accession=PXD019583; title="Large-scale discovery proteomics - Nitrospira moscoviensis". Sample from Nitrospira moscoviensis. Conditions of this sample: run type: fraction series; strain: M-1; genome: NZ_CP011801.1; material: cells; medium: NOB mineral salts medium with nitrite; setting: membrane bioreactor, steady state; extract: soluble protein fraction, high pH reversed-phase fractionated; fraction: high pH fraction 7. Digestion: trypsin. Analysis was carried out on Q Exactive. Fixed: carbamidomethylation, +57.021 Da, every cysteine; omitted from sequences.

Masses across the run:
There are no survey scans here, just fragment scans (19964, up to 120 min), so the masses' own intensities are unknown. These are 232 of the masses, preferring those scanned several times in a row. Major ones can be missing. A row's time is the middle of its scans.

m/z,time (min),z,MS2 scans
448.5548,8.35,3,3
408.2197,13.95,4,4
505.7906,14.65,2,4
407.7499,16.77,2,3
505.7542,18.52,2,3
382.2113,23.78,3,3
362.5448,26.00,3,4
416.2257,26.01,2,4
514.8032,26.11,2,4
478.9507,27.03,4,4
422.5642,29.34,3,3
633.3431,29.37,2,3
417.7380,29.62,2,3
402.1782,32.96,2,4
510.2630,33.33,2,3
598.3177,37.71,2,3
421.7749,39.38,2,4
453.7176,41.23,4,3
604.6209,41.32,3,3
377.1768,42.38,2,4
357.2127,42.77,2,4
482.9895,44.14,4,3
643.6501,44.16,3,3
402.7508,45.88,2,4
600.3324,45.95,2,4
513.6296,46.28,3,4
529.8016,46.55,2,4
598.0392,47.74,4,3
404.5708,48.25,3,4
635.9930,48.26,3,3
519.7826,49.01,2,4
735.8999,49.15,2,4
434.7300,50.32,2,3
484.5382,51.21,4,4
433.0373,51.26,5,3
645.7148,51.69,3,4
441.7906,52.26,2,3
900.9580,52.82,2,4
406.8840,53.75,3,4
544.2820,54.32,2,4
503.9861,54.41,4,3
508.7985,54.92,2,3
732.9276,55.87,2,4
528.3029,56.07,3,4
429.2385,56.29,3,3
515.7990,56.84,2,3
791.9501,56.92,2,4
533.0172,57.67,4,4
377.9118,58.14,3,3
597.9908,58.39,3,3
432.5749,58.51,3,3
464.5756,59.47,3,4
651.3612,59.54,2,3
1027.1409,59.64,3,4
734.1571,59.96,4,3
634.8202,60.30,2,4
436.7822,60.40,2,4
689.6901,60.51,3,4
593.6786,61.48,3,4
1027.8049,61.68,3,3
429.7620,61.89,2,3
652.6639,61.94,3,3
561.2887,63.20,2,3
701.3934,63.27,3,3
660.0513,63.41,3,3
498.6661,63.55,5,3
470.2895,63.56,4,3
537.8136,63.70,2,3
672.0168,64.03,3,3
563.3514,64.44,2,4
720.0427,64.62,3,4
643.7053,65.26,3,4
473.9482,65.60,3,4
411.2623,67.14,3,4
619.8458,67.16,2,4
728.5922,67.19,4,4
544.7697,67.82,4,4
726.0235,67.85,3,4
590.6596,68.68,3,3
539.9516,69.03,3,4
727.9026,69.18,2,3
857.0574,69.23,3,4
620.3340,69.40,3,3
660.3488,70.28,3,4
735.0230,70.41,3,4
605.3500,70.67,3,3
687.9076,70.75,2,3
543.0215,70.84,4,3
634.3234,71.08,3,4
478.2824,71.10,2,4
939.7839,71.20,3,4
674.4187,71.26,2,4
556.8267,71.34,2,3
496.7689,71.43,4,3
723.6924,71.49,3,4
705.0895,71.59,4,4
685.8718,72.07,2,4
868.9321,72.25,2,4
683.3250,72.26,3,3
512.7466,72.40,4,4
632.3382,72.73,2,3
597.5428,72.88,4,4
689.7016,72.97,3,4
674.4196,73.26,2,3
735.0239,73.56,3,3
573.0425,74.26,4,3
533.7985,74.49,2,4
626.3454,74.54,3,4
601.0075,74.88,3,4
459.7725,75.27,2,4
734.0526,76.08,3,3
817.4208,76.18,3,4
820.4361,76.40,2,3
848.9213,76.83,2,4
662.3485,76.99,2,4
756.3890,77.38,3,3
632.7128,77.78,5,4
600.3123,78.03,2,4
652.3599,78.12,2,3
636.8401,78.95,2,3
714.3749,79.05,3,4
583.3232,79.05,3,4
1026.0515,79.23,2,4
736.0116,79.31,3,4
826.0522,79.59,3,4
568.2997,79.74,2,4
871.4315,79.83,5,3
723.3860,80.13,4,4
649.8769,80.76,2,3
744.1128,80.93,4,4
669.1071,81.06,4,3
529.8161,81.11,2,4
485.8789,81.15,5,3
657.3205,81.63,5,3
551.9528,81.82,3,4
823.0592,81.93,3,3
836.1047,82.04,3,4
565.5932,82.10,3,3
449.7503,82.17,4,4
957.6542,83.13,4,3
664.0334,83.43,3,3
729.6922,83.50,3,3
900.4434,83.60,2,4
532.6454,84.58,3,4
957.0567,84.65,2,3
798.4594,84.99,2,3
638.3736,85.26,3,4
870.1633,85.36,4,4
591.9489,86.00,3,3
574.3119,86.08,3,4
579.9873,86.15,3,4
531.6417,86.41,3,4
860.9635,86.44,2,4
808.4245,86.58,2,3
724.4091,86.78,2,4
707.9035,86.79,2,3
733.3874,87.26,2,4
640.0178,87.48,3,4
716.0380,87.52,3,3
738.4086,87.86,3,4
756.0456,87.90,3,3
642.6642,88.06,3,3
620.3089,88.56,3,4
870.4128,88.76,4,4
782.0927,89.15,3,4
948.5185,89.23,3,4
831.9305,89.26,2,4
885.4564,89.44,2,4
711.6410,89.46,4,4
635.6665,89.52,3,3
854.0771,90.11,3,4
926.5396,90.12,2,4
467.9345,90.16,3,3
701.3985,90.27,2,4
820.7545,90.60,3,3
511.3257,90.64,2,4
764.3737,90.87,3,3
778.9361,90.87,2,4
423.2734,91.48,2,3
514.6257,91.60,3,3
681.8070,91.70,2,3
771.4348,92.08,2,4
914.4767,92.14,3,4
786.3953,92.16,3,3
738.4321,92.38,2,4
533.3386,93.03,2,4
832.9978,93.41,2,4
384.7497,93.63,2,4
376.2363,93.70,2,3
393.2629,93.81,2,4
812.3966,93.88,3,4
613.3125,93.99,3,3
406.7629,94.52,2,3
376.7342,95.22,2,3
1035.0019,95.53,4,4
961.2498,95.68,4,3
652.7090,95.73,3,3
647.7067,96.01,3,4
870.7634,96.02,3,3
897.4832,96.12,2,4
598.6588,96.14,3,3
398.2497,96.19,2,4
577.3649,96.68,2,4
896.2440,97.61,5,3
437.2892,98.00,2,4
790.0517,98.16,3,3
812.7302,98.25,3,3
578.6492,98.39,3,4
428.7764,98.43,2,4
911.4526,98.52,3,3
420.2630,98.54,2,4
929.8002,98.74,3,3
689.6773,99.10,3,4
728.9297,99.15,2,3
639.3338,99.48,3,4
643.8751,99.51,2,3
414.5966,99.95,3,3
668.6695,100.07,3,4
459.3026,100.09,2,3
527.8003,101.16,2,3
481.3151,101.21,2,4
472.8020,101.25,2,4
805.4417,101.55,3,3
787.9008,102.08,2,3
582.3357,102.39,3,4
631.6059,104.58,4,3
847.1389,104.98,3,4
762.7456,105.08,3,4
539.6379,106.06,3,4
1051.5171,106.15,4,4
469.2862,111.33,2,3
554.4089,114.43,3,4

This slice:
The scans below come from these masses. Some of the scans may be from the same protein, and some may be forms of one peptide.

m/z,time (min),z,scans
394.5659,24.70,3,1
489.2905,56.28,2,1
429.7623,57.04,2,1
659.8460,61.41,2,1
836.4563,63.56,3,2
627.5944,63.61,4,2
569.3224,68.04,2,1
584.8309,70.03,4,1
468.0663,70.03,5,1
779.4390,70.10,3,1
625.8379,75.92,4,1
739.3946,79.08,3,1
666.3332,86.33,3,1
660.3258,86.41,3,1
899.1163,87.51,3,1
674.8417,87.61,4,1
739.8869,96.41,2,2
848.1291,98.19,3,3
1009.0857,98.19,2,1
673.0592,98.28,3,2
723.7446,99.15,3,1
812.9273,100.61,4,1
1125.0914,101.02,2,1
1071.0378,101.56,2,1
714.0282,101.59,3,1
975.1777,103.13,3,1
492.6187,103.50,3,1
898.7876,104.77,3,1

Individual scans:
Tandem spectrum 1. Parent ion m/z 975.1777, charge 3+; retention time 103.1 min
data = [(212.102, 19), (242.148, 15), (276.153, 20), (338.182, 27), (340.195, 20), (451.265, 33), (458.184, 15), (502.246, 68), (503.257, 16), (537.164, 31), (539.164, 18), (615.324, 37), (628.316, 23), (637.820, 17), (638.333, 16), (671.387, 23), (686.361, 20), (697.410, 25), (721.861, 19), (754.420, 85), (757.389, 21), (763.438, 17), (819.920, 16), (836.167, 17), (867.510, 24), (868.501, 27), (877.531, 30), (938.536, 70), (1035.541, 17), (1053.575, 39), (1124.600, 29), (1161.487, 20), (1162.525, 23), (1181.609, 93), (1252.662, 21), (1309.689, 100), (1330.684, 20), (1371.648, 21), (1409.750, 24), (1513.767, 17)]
Assignment: VKICGITNVEDAAAAVGAGADALGFVLYR at M+2 (prob. 0.99)
Protein: N-(5'-phosphoribosyl)anthranilate isomerase (trpF, A0A0K2GCN3)
Fragment annotation: AAV internal at 242.148, y2 at 338.182, y3 at 451.265, NVED internal at 458.184, b11++ at 615.324, b6 at 671.387, b13++ at 686.361, y5 at 697.410, b14++ at 721.861, y6 at 754.420, b15++ at 757.389, y7 at 867.510, y8 at 938.536, y9 at 1053.575, y10 at 1124.600, y11 at 1181.609, y12 at 1252.662, y13 at 1309.689, b15 at 1513.767

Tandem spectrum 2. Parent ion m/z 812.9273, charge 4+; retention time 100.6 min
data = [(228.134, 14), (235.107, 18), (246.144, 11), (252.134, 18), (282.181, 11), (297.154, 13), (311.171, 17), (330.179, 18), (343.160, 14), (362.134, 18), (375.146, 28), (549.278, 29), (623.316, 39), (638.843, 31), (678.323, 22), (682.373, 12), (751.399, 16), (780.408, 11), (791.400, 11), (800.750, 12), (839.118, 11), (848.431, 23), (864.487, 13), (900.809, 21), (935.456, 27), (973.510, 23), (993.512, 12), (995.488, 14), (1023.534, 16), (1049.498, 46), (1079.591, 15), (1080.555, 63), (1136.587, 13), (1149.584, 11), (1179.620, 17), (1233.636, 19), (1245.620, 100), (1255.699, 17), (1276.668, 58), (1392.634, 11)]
Assignment: YGINVADVQEIVTTAIGGRPATQVFEGERR at M+2 (prob. 0.60)
Protein: Cation efflux system protein CzcA (czcA, A0A0K2GHG2), if the peptide is right
Fragment annotation: y19+++ at 682.373, y14++ at 780.408, y25+++ at 900.809, y18++ at 973.510, y20++ at 1079.591

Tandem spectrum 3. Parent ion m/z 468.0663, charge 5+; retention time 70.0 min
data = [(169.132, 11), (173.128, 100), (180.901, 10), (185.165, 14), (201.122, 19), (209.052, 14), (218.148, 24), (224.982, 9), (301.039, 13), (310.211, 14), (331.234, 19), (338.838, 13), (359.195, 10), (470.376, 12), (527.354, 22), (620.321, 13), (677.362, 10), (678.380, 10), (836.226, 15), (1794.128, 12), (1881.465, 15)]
Assignment: SLSAVLLSHAHIDHSGALPVLAK (prob. 0.60)
Protein: Putative RNA-metabolising metallo-beta-lactamase (NITMOv2_0242, A0A0K2G6T0), if the peptide is right
Fragment annotation: a2 at 173.128, b2 at 201.122, y2 at 218.148, LPV internal at 310.211, y3 at 331.234, b4 at 359.195, y5 at 527.354

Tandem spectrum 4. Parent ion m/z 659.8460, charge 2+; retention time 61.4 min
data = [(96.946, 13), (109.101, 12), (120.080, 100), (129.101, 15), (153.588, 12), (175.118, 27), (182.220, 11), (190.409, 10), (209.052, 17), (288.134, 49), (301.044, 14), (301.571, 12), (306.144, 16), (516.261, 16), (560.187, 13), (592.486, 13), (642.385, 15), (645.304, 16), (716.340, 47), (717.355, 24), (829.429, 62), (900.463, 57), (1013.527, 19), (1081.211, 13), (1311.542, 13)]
Assignment: GTFLALAEFHGR (prob. 0.99)
Protein: N-(5'-phosphoribosyl)anthranilate isomerase (trpF, A0A0K2GCN3)
Fragment annotation: imm. F at 120.080, y1 at 175.118, b3-H2O at 288.134, b3 at 306.144, y4 at 516.261, y5 at 645.304, y6 at 716.340, y7 at 829.429, y8 at 900.463, y9 at 1013.527

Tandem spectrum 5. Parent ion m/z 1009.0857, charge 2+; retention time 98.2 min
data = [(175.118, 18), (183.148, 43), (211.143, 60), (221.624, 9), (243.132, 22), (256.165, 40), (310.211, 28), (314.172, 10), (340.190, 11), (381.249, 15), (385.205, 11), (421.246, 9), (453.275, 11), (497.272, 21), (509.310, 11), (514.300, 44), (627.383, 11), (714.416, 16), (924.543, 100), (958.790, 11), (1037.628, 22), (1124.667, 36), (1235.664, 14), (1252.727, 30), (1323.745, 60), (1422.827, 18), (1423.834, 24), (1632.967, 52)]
Assignment: AALEPIVAQSLPISLPLER (prob. 0.99)
Protein: RNA 2',3'-cyclic phosphodiesterase (NITMOv2_2524, A0A0K2GEC6)
Fragment annotation: y1 at 175.118, PI-CO internal at 183.148, PI internal at 211.143, LE internal at 243.132, b3 at 256.165, PIV internal at 310.211, ALE internal at 314.172, PIVA internal at 381.249, b4 at 385.205, y4-NH3 at 497.272, PIVAQ internal at 509.310, y4 at 514.300, y5 at 627.383, y6 at 714.416, y8 at 924.543, y9 at 1037.628, y10 at 1124.667, y11 at 1252.727, y12 at 1323.745, y13 at 1422.827, y13 iso1 at 1423.834, y15 at 1632.967

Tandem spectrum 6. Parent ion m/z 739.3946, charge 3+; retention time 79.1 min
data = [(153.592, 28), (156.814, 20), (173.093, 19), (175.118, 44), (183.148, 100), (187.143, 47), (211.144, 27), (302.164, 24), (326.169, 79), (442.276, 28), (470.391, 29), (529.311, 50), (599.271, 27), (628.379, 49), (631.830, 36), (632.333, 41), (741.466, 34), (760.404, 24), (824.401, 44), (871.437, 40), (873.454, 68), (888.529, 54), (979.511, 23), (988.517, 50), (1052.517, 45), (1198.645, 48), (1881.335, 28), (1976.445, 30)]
Assignment: RATEQGEVGDTALFLVSPLGR (prob. 0.90)
Protein: Enoyl-[acyl-carrier-protein] reductase [NADH] (fabI, A0A0K2G6S1)
Fragment annotation: y1 at 175.118, y4 at 442.276, y5 at 529.311, b12-H2O++ at 599.271, y6 at 628.379, y7 at 741.466, b8 at 871.437, y8 at 888.529

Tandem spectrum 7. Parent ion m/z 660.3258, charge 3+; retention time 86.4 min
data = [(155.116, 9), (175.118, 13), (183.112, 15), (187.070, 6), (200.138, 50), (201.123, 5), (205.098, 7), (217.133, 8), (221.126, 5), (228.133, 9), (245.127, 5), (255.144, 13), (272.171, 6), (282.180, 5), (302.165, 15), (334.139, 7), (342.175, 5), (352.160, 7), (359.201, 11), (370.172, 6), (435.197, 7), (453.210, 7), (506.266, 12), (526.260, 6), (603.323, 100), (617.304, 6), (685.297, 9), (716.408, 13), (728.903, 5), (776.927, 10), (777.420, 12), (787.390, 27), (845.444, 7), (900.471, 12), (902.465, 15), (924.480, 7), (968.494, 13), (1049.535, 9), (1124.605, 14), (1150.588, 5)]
Assignment: NLPGGGTTMTFGEIPFSPR (prob. 0.99)
Protein: Negative regulator of genetic competence ClpC/MecB (clpC, A0A0K2GD33)
Fragment annotation: y1 at 175.118, GE internal at 187.070, a2 at 200.138, FG internal at 205.098, b2 at 228.133, y4-NH3++ at 245.127, y2-NH3 at 255.144, y2 at 272.171, y5++ at 302.165, TTM internal at 334.139, y3-NH3 at 342.175, y3 at 359.201, PGGGT internal at 370.172, y4 at 506.266, y5 at 603.323, y6 at 716.408, y7 at 845.444, y8 at 902.465, y9 at 1049.535, y10 at 1150.588

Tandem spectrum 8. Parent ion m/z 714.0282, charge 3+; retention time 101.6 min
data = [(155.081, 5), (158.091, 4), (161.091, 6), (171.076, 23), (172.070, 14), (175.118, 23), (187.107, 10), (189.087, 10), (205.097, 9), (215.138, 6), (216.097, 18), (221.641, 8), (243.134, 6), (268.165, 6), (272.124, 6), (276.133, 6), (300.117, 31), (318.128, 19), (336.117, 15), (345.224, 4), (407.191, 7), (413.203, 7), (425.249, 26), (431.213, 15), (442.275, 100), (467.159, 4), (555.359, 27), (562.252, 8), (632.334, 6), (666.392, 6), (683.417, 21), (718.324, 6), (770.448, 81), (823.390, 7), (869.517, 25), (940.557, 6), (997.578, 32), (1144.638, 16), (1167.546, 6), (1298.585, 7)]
Assignment: STELMYGDVFGAVSQIPGLR (prob. 0.99)
Protein: Multidrug efflux system protein (NITMOv2_0022, A0A0K2G680)
Fragment annotation: PG internal at 155.081, y1-NH3 at 158.091, a2 at 161.091, b2-H2O at 171.076, y1 at 175.118, VS internal at 187.107, b2 at 189.087, FG internal at 205.097, EL-CO internal at 215.138, SQ internal at 216.097, y4++ at 221.641, EL internal at 243.134, IPG internal at 268.165, GDV internal at 272.124, FGA internal at 276.133, b3-H2O at 300.117, b3 at 318.128, YGD internal at 336.117, y3 at 345.224, b4-H2O at 413.203, y4-NH3 at 425.249, b4 at 431.213, y4 at 442.275, MYGD internal at 467.159, y5 at 555.359, b5 at 562.252, y6-NH3 at 666.392, y6 at 683.417, y7 at 770.448, y8 at 869.517, y9 at 940.557, y10 at 997.578, y11 at 1144.638

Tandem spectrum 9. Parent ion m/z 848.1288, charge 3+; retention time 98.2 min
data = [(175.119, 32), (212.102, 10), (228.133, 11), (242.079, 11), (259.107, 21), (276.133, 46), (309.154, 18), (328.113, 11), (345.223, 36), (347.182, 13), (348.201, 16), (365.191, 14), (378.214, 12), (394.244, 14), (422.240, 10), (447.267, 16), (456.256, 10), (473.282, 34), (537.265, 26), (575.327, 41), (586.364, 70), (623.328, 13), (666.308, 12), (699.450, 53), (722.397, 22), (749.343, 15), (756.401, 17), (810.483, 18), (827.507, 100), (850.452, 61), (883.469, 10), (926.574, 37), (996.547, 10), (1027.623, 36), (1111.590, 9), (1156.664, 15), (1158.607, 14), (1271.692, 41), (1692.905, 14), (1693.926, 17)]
Assignment: FQPIHVQPPNIDETVQIIQGLR (prob. 0.99)
Protein: Negative regulator of genetic competence ClpC/MecB (clpC, A0A0K2GD33)
Fragment annotation: y1 at 175.119, PN internal at 212.102, VQ internal at 228.133, b2-NH3 at 259.107, b2 at 276.133, PPN internal at 309.154, y3 at 345.223, PIH internal at 348.201, HVQ internal at 365.191, VQPP internal at 422.240, PIHV internal at 447.267, y4-NH3 at 456.256, y4 at 473.282, PPNID internal at 537.265, PIHVQ internal at 575.327, y5 at 586.364, b5 at 623.328, PPNIDE internal at 666.308, y6 at 699.450, b6 at 722.397, y7-NH3 at 810.483, y7 at 827.507, b7 at 850.452, y8 at 926.574, y9 at 1027.623, y10 at 1156.664, b10 at 1158.607, b11 at 1271.692

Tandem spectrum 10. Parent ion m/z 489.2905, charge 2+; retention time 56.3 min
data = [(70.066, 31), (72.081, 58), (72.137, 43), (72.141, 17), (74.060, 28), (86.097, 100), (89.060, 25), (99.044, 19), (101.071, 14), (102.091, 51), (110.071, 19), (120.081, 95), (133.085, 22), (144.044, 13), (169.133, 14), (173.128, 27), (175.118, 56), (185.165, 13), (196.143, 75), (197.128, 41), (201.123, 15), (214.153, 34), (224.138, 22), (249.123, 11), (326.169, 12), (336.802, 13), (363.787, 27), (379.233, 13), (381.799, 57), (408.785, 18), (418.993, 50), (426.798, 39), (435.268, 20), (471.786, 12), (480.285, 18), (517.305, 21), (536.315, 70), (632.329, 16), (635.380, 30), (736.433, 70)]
Assignment: QLTVTFLR (prob. 0.99)
Protein: Negative regulator of genetic competence ClpC/MecB (clpC, A0A0K2GD33)
Fragment annotation: imm. V at 72.081, imm. T at 74.060, imm. L/I at 86.097, a1 at 101.071, imm. F at 120.081, TV-CO internal at 173.128, y1 at 175.118, TV internal at 201.123, a2 at 214.153, b2-H2O at 224.138, TF internal at 249.123, b3-NH3 at 326.169, y3 at 435.268, precursor-H2O++ at 480.285, y4 at 536.315, y5 at 635.380, y6 at 736.433

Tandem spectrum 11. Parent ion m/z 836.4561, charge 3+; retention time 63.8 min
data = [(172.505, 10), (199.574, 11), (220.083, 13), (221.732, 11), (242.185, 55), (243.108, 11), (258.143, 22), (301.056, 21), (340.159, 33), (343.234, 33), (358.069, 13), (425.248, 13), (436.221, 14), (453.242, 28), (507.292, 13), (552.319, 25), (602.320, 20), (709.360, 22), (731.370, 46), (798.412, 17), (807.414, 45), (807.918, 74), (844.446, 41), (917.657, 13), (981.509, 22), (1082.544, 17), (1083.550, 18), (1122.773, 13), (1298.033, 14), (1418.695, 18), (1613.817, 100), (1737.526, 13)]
Assignment: IKTPGGQLVPVSTFTHIETGTAPR (prob. 0.90)
Protein: Multidrug efflux system protein (NITMOv2_0022, A0A0K2G680)
Fragment annotation: b2 at 242.185, GGQ internal at 243.108, PGGQ internal at 340.159, b3 at 343.234, PGGQL internal at 453.242, y6 at 602.320, y13++ at 709.360, y7 at 731.370, y15-H2O++ at 798.412, y15++ at 807.414, y15++ iso1 at 807.918, y8 at 844.446, y9 at 981.509, y10 at 1082.544, y10 iso1 at 1083.550, y15 at 1613.817

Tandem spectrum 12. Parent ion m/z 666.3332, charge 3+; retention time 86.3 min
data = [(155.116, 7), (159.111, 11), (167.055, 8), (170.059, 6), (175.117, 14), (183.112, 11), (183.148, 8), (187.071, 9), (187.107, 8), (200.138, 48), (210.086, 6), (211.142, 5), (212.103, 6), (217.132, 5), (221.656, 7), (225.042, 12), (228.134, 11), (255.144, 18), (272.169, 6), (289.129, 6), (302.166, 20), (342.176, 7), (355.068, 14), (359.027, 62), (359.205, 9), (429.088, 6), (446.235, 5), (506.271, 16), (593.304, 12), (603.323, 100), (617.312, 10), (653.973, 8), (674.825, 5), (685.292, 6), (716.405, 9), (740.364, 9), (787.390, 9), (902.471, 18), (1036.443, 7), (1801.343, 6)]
Assignment: NLPGGGTTM(ox)TFGEIPFSPR at M+2 (prob. 0.85)
Protein: Negative regulator of genetic competence ClpC/MecB (clpC, A0A0K2GD33)
Fragment annotation: y1 at 175.117, LP-CO internal at 183.148, GE internal at 187.071, a2 at 200.138, LP internal at 211.142, PGG internal at 212.103, b2 at 228.134, y2-NH3 at 255.144, y2 at 272.169, y5++ at 302.166, y3-NH3 at 342.176, y3 at 359.205, y4 at 506.271, y5 at 603.323, y6 at 716.405, y8 at 902.471

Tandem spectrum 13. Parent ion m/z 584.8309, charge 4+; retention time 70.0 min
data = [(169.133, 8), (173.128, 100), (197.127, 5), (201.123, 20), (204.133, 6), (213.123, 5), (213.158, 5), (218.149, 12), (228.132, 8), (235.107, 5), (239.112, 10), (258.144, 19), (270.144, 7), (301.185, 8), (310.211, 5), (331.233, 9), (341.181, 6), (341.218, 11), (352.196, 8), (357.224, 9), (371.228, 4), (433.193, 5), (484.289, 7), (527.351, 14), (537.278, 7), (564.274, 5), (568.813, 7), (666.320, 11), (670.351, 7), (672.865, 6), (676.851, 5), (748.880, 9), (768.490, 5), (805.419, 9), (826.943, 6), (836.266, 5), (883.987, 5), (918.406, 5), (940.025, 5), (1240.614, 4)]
Assignment: SLSAVLLSHAHIDHSGALPVLAK (prob. 0.90)
Protein: Putative RNA-metabolising metallo-beta-lactamase (NITMOv2_0242, A0A0K2G6T0)
Fragment annotation: PV-CO internal at 169.133, a2 at 173.128, PV internal at 197.127, b2 at 201.123, VL internal at 213.158, y2 at 218.149, SAV internal at 258.144, b3-H2O at 270.144, LPV internal at 310.211, y3 at 331.233, b4-H2O at 341.181, LSAV internal at 371.228, SHAH internal at 433.193, y5 at 527.351, b13++ at 672.865, y8 at 768.490, y16++ at 826.943, y18++ at 940.025

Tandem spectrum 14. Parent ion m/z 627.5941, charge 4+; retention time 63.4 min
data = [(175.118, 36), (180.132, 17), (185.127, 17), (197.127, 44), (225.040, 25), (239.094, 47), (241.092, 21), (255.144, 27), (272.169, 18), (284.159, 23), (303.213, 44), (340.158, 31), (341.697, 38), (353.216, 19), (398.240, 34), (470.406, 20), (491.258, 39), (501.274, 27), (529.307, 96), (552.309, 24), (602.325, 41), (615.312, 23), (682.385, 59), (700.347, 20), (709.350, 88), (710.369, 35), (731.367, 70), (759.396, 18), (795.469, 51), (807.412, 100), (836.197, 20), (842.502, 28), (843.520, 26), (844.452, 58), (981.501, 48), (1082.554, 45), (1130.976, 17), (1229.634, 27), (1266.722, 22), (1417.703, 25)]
The same neutral mass as scan 11, at another charge and at about the same time. Shared peaks include that scan's y6, y7, y8, y9, y10, y13++ and y15++.
Assignment: IKTPGGQLVPVSTFTHIETGTAPR (prob. 0.99)
Protein: Multidrug efflux system protein (NITMOv2_0022, A0A0K2G680)
Fragment annotation: y1 at 175.118, VP internal at 197.127, y2-NH3 at 255.144, y2 at 272.169, PVS internal at 284.159, PGGQ internal at 340.158, b7++ at 341.697, b8++ at 398.240, y9++ at 491.258, y5 at 501.274, PGGQLV internal at 552.309, y6 at 602.325, y11++ at 615.312, b7 at 682.385, y13-H2O++ at 700.347, y13++ at 709.350, y7 at 731.367, b8 at 795.469, y15++ at 807.412, y8 at 844.452, y9 at 981.501, y10 at 1082.554, y11 at 1229.634, y13 at 1417.703

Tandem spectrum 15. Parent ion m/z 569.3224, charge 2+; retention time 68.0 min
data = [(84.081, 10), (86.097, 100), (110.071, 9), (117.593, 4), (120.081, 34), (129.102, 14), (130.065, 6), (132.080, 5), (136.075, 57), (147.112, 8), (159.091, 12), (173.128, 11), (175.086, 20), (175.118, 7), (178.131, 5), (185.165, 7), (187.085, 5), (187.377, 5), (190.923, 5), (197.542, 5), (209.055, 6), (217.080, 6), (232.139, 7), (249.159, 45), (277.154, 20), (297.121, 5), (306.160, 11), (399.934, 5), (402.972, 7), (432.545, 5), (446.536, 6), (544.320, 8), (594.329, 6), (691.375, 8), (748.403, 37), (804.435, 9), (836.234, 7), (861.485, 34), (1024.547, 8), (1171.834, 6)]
Assignment: IYIGFNVVGR (prob. 0.99)
Protein: Cation efflux system protein CzcA (czcA, A0A0K2GHG2)
Fragment annotation: imm. L/I at 86.097, imm. F at 120.081, imm. Y at 136.075, y1 at 175.118, y2 at 232.139, a2 at 249.159, b2 at 277.154, y5 at 544.320, b5 at 594.329, y7 at 748.403, y8 at 861.485, y9 at 1024.547

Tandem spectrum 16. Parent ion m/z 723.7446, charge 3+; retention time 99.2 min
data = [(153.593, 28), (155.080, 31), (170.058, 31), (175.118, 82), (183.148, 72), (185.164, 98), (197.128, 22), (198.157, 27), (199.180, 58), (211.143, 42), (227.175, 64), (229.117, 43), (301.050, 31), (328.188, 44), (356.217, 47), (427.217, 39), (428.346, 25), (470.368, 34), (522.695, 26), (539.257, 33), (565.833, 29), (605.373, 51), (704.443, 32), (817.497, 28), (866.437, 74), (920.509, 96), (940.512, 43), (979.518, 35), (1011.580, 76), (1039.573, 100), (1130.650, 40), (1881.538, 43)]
Assignment: ILELREEGVPLSEVAVLFR (prob. 0.90)
Protein: DNA 3'-5' helicase (NITMOv2_1186, A0A0K2G9J8)
Fragment annotation: y1 at 175.118, PL-CO internal at 183.148, VP internal at 197.128, a2 at 199.180, PL internal at 211.143, b2 at 227.175, EV internal at 229.117, b3 at 356.217, PLSE internal at 427.217, y10++ at 565.833, y5 at 605.373, y6 at 704.443, y8 at 920.509, b8 at 940.512, a9 at 1011.580, b9 at 1039.573, y10 at 1130.650

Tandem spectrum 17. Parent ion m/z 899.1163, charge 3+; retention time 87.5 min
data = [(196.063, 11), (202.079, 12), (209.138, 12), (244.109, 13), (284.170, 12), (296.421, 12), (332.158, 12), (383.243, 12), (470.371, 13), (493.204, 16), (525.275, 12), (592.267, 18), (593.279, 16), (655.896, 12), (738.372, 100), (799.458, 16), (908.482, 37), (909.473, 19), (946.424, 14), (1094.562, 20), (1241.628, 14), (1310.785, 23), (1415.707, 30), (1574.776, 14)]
Assignment: TTFLLAHGSTTLDGWWGIPEEHVK (prob. 0.60)
Protein: Uncharacterized protein (NITMOv2_1254, A0A0K2GAQ2), if the peptide is right
Fragment annotation: GW internal at 244.109, b3-H2O at 332.158, y3 at 383.243, PEEH internal at 493.204, y6 at 738.372, y8 at 908.482, y9 at 1094.562, b14 at 1415.707

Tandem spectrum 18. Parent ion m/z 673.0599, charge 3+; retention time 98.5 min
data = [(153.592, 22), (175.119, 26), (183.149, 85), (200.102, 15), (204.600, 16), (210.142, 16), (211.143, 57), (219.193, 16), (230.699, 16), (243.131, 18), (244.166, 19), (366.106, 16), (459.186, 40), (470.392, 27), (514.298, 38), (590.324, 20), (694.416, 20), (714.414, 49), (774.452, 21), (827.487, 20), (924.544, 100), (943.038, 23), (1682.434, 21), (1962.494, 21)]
Same neutral mass as scan 5, at another charge and at about the same time. Shared peaks include scan 5's y1, y4, y6 and y8.
Assignment: AALEPIVAQSLPISLPLER (prob. 0.90)
Protein: RNA 2',3'-cyclic phosphodiesterase (NITMOv2_2524, A0A0K2GEC6)
Fragment annotation: y1 at 175.119, y4 at 514.298, b7 at 694.416, y6 at 714.414, y7 at 827.487, y8 at 924.544

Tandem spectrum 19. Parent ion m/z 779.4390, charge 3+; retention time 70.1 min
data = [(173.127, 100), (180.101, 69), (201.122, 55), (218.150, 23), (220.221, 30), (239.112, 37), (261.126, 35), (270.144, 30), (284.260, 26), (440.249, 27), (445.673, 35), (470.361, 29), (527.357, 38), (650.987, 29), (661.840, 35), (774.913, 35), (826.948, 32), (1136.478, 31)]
The same neutral mass as scan 13, in a different charge state and at about the same time. The peaks in common include scan 13's b2, y2, y5 and y16++.
Assignment: SLSAVLLSHAHIDHSGALPVLAK (prob. 0.60)
Protein: Putative RNA-metabolising metallo-beta-lactamase (NITMOv2_0242, A0A0K2G6T0), if the peptide is right
Fragment annotation: a2 at 173.127, b2 at 201.122, y2 at 218.150, b3-H2O at 270.144, b5-H2O at 440.249, y5 at 527.357, y15-NH3++ at 774.913, y16++ at 826.948

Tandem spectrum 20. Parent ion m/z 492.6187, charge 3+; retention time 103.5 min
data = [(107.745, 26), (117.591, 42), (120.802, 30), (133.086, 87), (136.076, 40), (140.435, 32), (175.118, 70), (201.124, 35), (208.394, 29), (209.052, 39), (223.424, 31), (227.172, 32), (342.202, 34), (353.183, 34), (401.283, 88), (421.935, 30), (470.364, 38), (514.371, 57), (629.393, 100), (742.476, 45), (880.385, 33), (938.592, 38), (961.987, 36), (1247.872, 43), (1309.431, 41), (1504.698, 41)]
Assignment: EQLYSILDILIR (prob. 0.90)
Protein: Negative regulator of genetic competence ClpC/MecB (clpC, A0A0K2GD33)
Fragment annotation: imm. Y at 136.076, y1 at 175.118, ILD internal at 342.202, b3-H2O at 353.183, y3 at 401.283, y4 at 514.371, y5 at 629.393, y6 at 742.476

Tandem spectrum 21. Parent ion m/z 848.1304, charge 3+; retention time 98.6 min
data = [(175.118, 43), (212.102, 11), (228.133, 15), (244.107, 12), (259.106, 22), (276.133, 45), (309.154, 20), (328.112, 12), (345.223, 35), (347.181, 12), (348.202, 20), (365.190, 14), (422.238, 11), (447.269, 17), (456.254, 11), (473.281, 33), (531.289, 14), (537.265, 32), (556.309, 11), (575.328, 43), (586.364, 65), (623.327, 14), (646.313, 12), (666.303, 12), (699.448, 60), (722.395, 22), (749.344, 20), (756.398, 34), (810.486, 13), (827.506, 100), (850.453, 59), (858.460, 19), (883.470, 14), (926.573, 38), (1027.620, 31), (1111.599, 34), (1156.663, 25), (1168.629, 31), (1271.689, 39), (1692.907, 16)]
The same precursor as scan 9 and at about the same time. Recurring here: that scan's y3, y4, y5, y6, y7, y8, y9 and y10.
Assignment: FQPIHVQPPNIDETVQIIQGLR (prob. 0.99)
Protein: Negative regulator of genetic competence ClpC/MecB (clpC, A0A0K2GD33)
Fragment annotation: y1 at 175.118, PN internal at 212.102, VQ internal at 228.133, b2-NH3 at 259.106, b2 at 276.133, PPN internal at 309.154, y3 at 345.223, PIH internal at 348.202, HVQ internal at 365.190, VQPP internal at 422.238, PIHV internal at 447.269, y4-NH3 at 456.254, y4 at 473.281, PPNID internal at 537.265, PIHVQ internal at 575.328, y5 at 586.364, b5 at 623.327, PPNIDE internal at 666.303, y6 at 699.448, b6 at 722.395, y7-NH3 at 810.486, y7 at 827.506, b7 at 850.453, y8 at 926.573, y9 at 1027.620, y10 at 1156.663, b11 at 1271.689, y15 at 1692.907

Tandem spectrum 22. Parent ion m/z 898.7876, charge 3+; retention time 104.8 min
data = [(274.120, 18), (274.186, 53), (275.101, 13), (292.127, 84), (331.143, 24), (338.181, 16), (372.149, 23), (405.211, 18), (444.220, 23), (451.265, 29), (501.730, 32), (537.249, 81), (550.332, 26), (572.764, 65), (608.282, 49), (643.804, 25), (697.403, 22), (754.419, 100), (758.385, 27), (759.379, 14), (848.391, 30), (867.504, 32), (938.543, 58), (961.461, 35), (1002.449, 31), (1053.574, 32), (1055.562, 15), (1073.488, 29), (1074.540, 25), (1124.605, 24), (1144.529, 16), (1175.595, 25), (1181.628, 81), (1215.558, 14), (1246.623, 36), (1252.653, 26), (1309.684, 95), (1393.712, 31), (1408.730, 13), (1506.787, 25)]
Assignment: ICGITNVEDAAAAVGAGADALGFVLYR (prob. 0.99)
Protein: N-(5'-phosphoribosyl)anthranilate isomerase (trpF, A0A0K2GCN3)
Fragment annotation: b2 at 274.120, b3 at 331.143, y2 at 338.181, b4 at 444.220, y3 at 451.265, y4 at 550.332, y5 at 697.403, y6 at 754.419, b7 at 758.385, y7 at 867.504, y8 at 938.543, b9 at 1002.449, y9 at 1053.574, b10 at 1073.488, y10 at 1124.605, b11 at 1144.529, y11 at 1181.628, b12 at 1215.558, y12 at 1252.653, y13 at 1309.684

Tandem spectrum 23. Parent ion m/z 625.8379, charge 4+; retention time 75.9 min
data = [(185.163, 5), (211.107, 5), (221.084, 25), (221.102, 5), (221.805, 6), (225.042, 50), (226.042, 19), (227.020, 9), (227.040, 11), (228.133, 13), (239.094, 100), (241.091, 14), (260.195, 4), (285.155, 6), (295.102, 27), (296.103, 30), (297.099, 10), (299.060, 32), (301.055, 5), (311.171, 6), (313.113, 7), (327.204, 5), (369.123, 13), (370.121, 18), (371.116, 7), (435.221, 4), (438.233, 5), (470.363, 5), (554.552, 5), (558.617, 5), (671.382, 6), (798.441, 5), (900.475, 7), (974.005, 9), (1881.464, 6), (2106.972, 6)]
Assignment: VQGAVVFDSVQFHYRPDVPVIK (prob. 0.60)
Protein: Multidrug resistance ABC transporter ATP-binding and permease (NITMOv2_2407, A0A0K2GDZ0), if the peptide is right
Fragment annotation: b2-NH3 at 211.107, b2 at 228.133, y2 at 260.195, b3 at 285.155, b5-NH3 at 438.233, y15++ at 900.475, y16++ at 974.005

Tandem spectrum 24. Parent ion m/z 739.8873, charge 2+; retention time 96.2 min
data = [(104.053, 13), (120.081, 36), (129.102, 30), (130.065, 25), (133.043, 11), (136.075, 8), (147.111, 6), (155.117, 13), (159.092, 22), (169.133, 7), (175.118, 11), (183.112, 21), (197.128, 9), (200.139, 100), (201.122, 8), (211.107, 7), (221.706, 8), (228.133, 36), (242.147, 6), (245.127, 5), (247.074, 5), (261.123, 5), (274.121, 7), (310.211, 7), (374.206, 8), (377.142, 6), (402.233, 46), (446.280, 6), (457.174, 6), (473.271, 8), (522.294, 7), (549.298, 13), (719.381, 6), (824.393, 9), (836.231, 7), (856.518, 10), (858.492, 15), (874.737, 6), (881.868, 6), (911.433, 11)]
Assignment: NIMDFPVLFPGTK (prob. 0.90)
Protein: DNA 3'-5' helicase (NITMOv2_1186, A0A0K2G9J8)
Fragment annotation: imm. M at 104.053, imm. F at 120.081, y1-H2O at 129.102, y1 at 147.111, PV-CO internal at 169.133, PV internal at 197.128, a2 at 200.139, b2-NH3 at 211.107, b2 at 228.133, FP internal at 245.127, MD internal at 247.074, PVL internal at 310.211, y4 at 402.233, b4-NH3 at 457.174, y5 at 549.298, y8 at 858.492

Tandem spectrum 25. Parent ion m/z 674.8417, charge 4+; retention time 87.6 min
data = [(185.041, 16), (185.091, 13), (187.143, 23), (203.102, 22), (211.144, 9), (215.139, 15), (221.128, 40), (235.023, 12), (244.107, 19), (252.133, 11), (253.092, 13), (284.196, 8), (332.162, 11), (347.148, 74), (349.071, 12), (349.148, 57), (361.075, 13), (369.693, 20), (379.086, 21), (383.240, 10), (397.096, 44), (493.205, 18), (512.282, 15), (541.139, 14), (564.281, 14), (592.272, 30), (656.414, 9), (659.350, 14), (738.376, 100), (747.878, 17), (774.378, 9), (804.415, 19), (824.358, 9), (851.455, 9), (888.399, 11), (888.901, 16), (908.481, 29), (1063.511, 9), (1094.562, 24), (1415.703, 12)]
Assignment: TTFLLAHGSTTLDGWWGIPEEHVK at M+1 (prob. 0.90)
Protein: Uncharacterized protein (NITMOv2_1254, A0A0K2GAQ2)
Fragment annotation: b2-H2O at 185.091, b2 at 203.102, b3-H2O at 332.162, y6++ at 369.693, y3 at 383.240, PEEH internal at 493.205, y4 at 512.282, PEEHV internal at 592.272, y6 at 738.376, y13-H2O++ at 774.378, y7 at 851.455, y8 at 908.481, y9 at 1094.562, b14 at 1415.703

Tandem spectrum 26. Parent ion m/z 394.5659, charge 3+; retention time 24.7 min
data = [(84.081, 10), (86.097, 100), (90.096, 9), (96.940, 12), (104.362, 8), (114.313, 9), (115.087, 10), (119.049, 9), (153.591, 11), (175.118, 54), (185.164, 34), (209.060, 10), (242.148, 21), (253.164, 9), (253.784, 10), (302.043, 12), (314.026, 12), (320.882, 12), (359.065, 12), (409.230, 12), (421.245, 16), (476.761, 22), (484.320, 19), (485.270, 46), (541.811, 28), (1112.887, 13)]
Assignment: VLQYLRPHR (prob. 0.99)
Protein: Multidrug resistance ABC transporter ATP-binding and permease (NITMOv2_2407, A0A0K2GDZ0)
Fragment annotation: imm. L/I at 86.097, y1 at 175.118, a2 at 185.164, LQ internal at 242.148, y3 at 409.230, y6++ at 421.245, y7-NH3++ at 476.761, y7++ at 485.270, y8++ at 541.811

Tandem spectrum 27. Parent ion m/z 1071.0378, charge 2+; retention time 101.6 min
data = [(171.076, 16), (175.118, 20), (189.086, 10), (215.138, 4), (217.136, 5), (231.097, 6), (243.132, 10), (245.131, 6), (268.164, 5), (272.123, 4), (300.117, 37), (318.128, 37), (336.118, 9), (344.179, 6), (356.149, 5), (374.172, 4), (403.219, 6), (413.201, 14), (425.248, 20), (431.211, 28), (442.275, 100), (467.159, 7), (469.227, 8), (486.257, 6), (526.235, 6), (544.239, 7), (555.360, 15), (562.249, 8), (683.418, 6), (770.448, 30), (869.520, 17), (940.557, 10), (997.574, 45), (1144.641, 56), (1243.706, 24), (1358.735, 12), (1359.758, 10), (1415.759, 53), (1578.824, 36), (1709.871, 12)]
Assignment: STELMYGDVFGAVSQIPGLR at M+1 (prob. 0.99)
Protein: Multidrug efflux system protein (NITMOv2_0022, A0A0K2G680)
Fragment annotation: b2-H2O at 171.076, y1 at 175.118, b2 at 189.086, EL-CO internal at 215.138, LM-CO internal at 217.136, TE internal at 231.097, EL internal at 243.132, LM internal at 245.131, IPG internal at 268.164, GDV internal at 272.123, b3-H2O at 300.117, b3 at 318.128, YGD internal at 336.118, TEL internal at 344.179, ELM internal at 374.172, a4 at 403.219, b4-H2O at 413.201, y4-NH3 at 425.248, b4 at 431.211, y4 at 442.275, MYGD internal at 467.159, b5-H2O at 544.239, y5 at 555.360, b5 at 562.249, y6 at 683.418, y7 at 770.448, y8 at 869.520, y9 at 940.557, y10 at 997.574, y11 at 1144.641, y12 at 1243.706, y13 at 1358.735, y14 at 1415.759, y15 at 1578.824, y16 at 1709.871

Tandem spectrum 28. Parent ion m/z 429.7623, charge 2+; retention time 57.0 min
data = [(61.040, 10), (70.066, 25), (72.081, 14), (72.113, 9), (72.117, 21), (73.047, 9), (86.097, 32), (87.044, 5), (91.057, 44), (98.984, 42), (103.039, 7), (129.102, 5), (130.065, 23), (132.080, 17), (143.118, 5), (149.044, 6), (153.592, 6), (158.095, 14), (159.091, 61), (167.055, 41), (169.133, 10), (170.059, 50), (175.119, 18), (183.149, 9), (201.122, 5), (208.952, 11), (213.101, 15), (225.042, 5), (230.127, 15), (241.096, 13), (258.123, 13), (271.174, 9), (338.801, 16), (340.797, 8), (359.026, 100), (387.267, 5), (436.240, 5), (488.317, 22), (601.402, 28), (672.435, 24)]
Assignment: WALTVIR (prob. 0.99)
Protein: Methyltransferase type 11 domain-containing protein (NITMOv2_3505, A0A0K2GH13)
Fragment annotation: imm. V at 72.081, imm. L/I at 86.097, imm. W at 159.091, y1 at 175.119, a2 at 230.127, b2 at 258.123, y2-NH3 at 271.174, y3 at 387.267, y4 at 488.317, y5 at 601.402, y6 at 672.435

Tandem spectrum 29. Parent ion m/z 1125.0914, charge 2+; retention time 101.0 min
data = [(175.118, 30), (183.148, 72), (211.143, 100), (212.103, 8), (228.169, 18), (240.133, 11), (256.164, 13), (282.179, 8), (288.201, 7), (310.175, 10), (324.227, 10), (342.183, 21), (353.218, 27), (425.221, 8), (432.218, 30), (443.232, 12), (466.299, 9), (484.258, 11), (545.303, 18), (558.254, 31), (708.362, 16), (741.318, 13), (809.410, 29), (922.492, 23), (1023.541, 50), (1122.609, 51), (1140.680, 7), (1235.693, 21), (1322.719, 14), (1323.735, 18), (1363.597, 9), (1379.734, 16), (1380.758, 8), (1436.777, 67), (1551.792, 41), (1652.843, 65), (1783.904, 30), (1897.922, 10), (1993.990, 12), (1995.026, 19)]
Assignment: AALPLMTDGGSIVTLTYLGAER (prob. 0.99)
Protein: Enoyl-[acyl-carrier-protein] reductase [NADH] (fabI, A0A0K2G6S1)
Fragment annotation: y1 at 175.118, LP-CO internal at 183.148, LP internal at 211.143, a3 at 228.169, b3 at 256.164, ALP internal at 282.179, LPL internal at 324.227, PLM internal at 342.183, b4 at 353.218, y4 at 432.218, PLMT internal at 443.232, b5 at 466.299, y5 at 545.303, PLMTD internal at 558.254, y6 at 708.362, y7 at 809.410, y8 at 922.492, y9 at 1023.541, y10 at 1122.609, y11 at 1235.693, y12 at 1322.719, y13 at 1379.734, y14 at 1436.777, y15 at 1551.792, y16 at 1652.843, y19 at 1993.990

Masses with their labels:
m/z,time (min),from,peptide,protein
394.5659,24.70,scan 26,VLQYLRPHR,Multidrug resistance ABC transporter ATP-binding and permease (A0A0K2GDZ0)
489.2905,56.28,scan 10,QLTVTFLR,clpC
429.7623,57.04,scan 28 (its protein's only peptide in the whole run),WALTVIR,Methyltransferase type 11 domain-containing protein (A0A0K2GH13) (rests on one peptide)
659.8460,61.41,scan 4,GTFLALAEFHGR,trpF
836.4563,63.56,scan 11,IKTPGGQLVPVSTFTHIETGTAPR,Multidrug efflux system protein (A0A0K2G680)
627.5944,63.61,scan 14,IKTPGGQLVPVSTFTHIETGTAPR,Multidrug efflux system protein (A0A0K2G680)
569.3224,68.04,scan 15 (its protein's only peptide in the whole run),IYIGFNVVGR,czcA (rests on one peptide)
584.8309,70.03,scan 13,SLSAVLLSHAHIDHSGALPVLAK,Putative RNA-metabolising metallo-beta-lactamase (A0A0K2G6T0)
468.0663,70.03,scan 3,SLSAVLLSHAHIDHSGALPVLAK (uncertain),"Putative RNA-metabolising metallo-beta-lactamase (A0A0K2G6T0), if the peptide is right"
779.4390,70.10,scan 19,SLSAVLLSHAHIDHSGALPVLAK (uncertain),"Putative RNA-metabolising metallo-beta-lactamase (A0A0K2G6T0), if the peptide is right"
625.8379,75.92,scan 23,VQGAVVFDSVQFHYRPDVPVIK (uncertain),"Multidrug resistance ABC transporter ATP-binding and permease (A0A0K2GDZ0), if the peptide is right"
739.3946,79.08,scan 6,RATEQGEVGDTALFLVSPLGR,fabI
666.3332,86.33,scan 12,NLPGGGTTM(ox)TFGEIPFSPR at M+2,clpC
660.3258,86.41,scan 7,NLPGGGTTMTFGEIPFSPR,clpC
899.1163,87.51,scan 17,TTFLLAHGSTTLDGWWGIPEEHVK (uncertain),"Uncharacterized protein (A0A0K2GAQ2), if the peptide is right"
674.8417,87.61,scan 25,TTFLLAHGSTTLDGWWGIPEEHVK at M+1,Uncharacterized protein (A0A0K2GAQ2)
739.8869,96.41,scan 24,NIMDFPVLFPGTK,DNA 3'-5' helicase (A0A0K2G9J8)
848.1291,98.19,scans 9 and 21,FQPIHVQPPNIDETVQIIQGLR,clpC
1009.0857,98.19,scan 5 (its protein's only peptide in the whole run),AALEPIVAQSLPISLPLER,"RNA 2',3'-cyclic phosphodiesterase (A0A0K2GEC6) (rests on one peptide)"
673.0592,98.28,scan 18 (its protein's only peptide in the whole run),AALEPIVAQSLPISLPLER,"RNA 2',3'-cyclic phosphodiesterase (A0A0K2GEC6) (rests on one peptide)"
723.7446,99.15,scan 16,ILELREEGVPLSEVAVLFR,DNA 3'-5' helicase (A0A0K2G9J8)
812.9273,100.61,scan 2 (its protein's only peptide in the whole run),YGINVADVQEIVTTAIGGRPATQVFEGERR at M+2 (uncertain),"czcA, if the peptide is right (rests on one peptide)"
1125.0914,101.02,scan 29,AALPLMTDGGSIVTLTYLGAER,fabI
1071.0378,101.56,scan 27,STELMYGDVFGAVSQIPGLR at M+1,Multidrug efflux system protein (A0A0K2G680)
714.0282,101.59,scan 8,STELMYGDVFGAVSQIPGLR,Multidrug efflux system protein (A0A0K2G680)
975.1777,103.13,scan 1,VKICGITNVEDAAAAVGAGADALGFVLYR at M+2,trpF
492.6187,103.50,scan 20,EQLYSILDILIR,clpC
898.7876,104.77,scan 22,ICGITNVEDAAAAVGAGADALGFVLYR,trpF

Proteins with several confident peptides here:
- Scans 1, 4 and 22: 3 peptides of N-(5'-phosphoribosyl)anthranilate isomerase (trpF, A0A0K2GCN3). These scans cover residues 6-34 and 110-121 of its 211 residues.
- Scans 6 and 29: 2 peptides of Enoyl-[acyl-carrier-protein] reductase [NADH] (fabI, A0A0K2G6S1). These scans cover residues 128-149 and 216-236 of its 259 residues.
- Scans 7, 9, 10, 12, 20 and 21: 4 peptides of Negative regulator of genetic competence ClpC/MecB (clpC, A0A0K2GD33). These scans cover residues 66-84, 137-144, 331-352 and 713-724 of its 808 residues.
- Scans 8, 11, 14 and 27: 2 peptides of Multidrug efflux system protein (NITMOv2_0022, A0A0K2G680). These scans cover residues 619-638 and 763-786 of its 1031 residues.
- Scans 16 and 24: 2 peptides of DNA 3'-5' helicase (NITMOv2_1186, A0A0K2G9J8). These scans cover residues 289-301 and 363-381 of its 672 residues.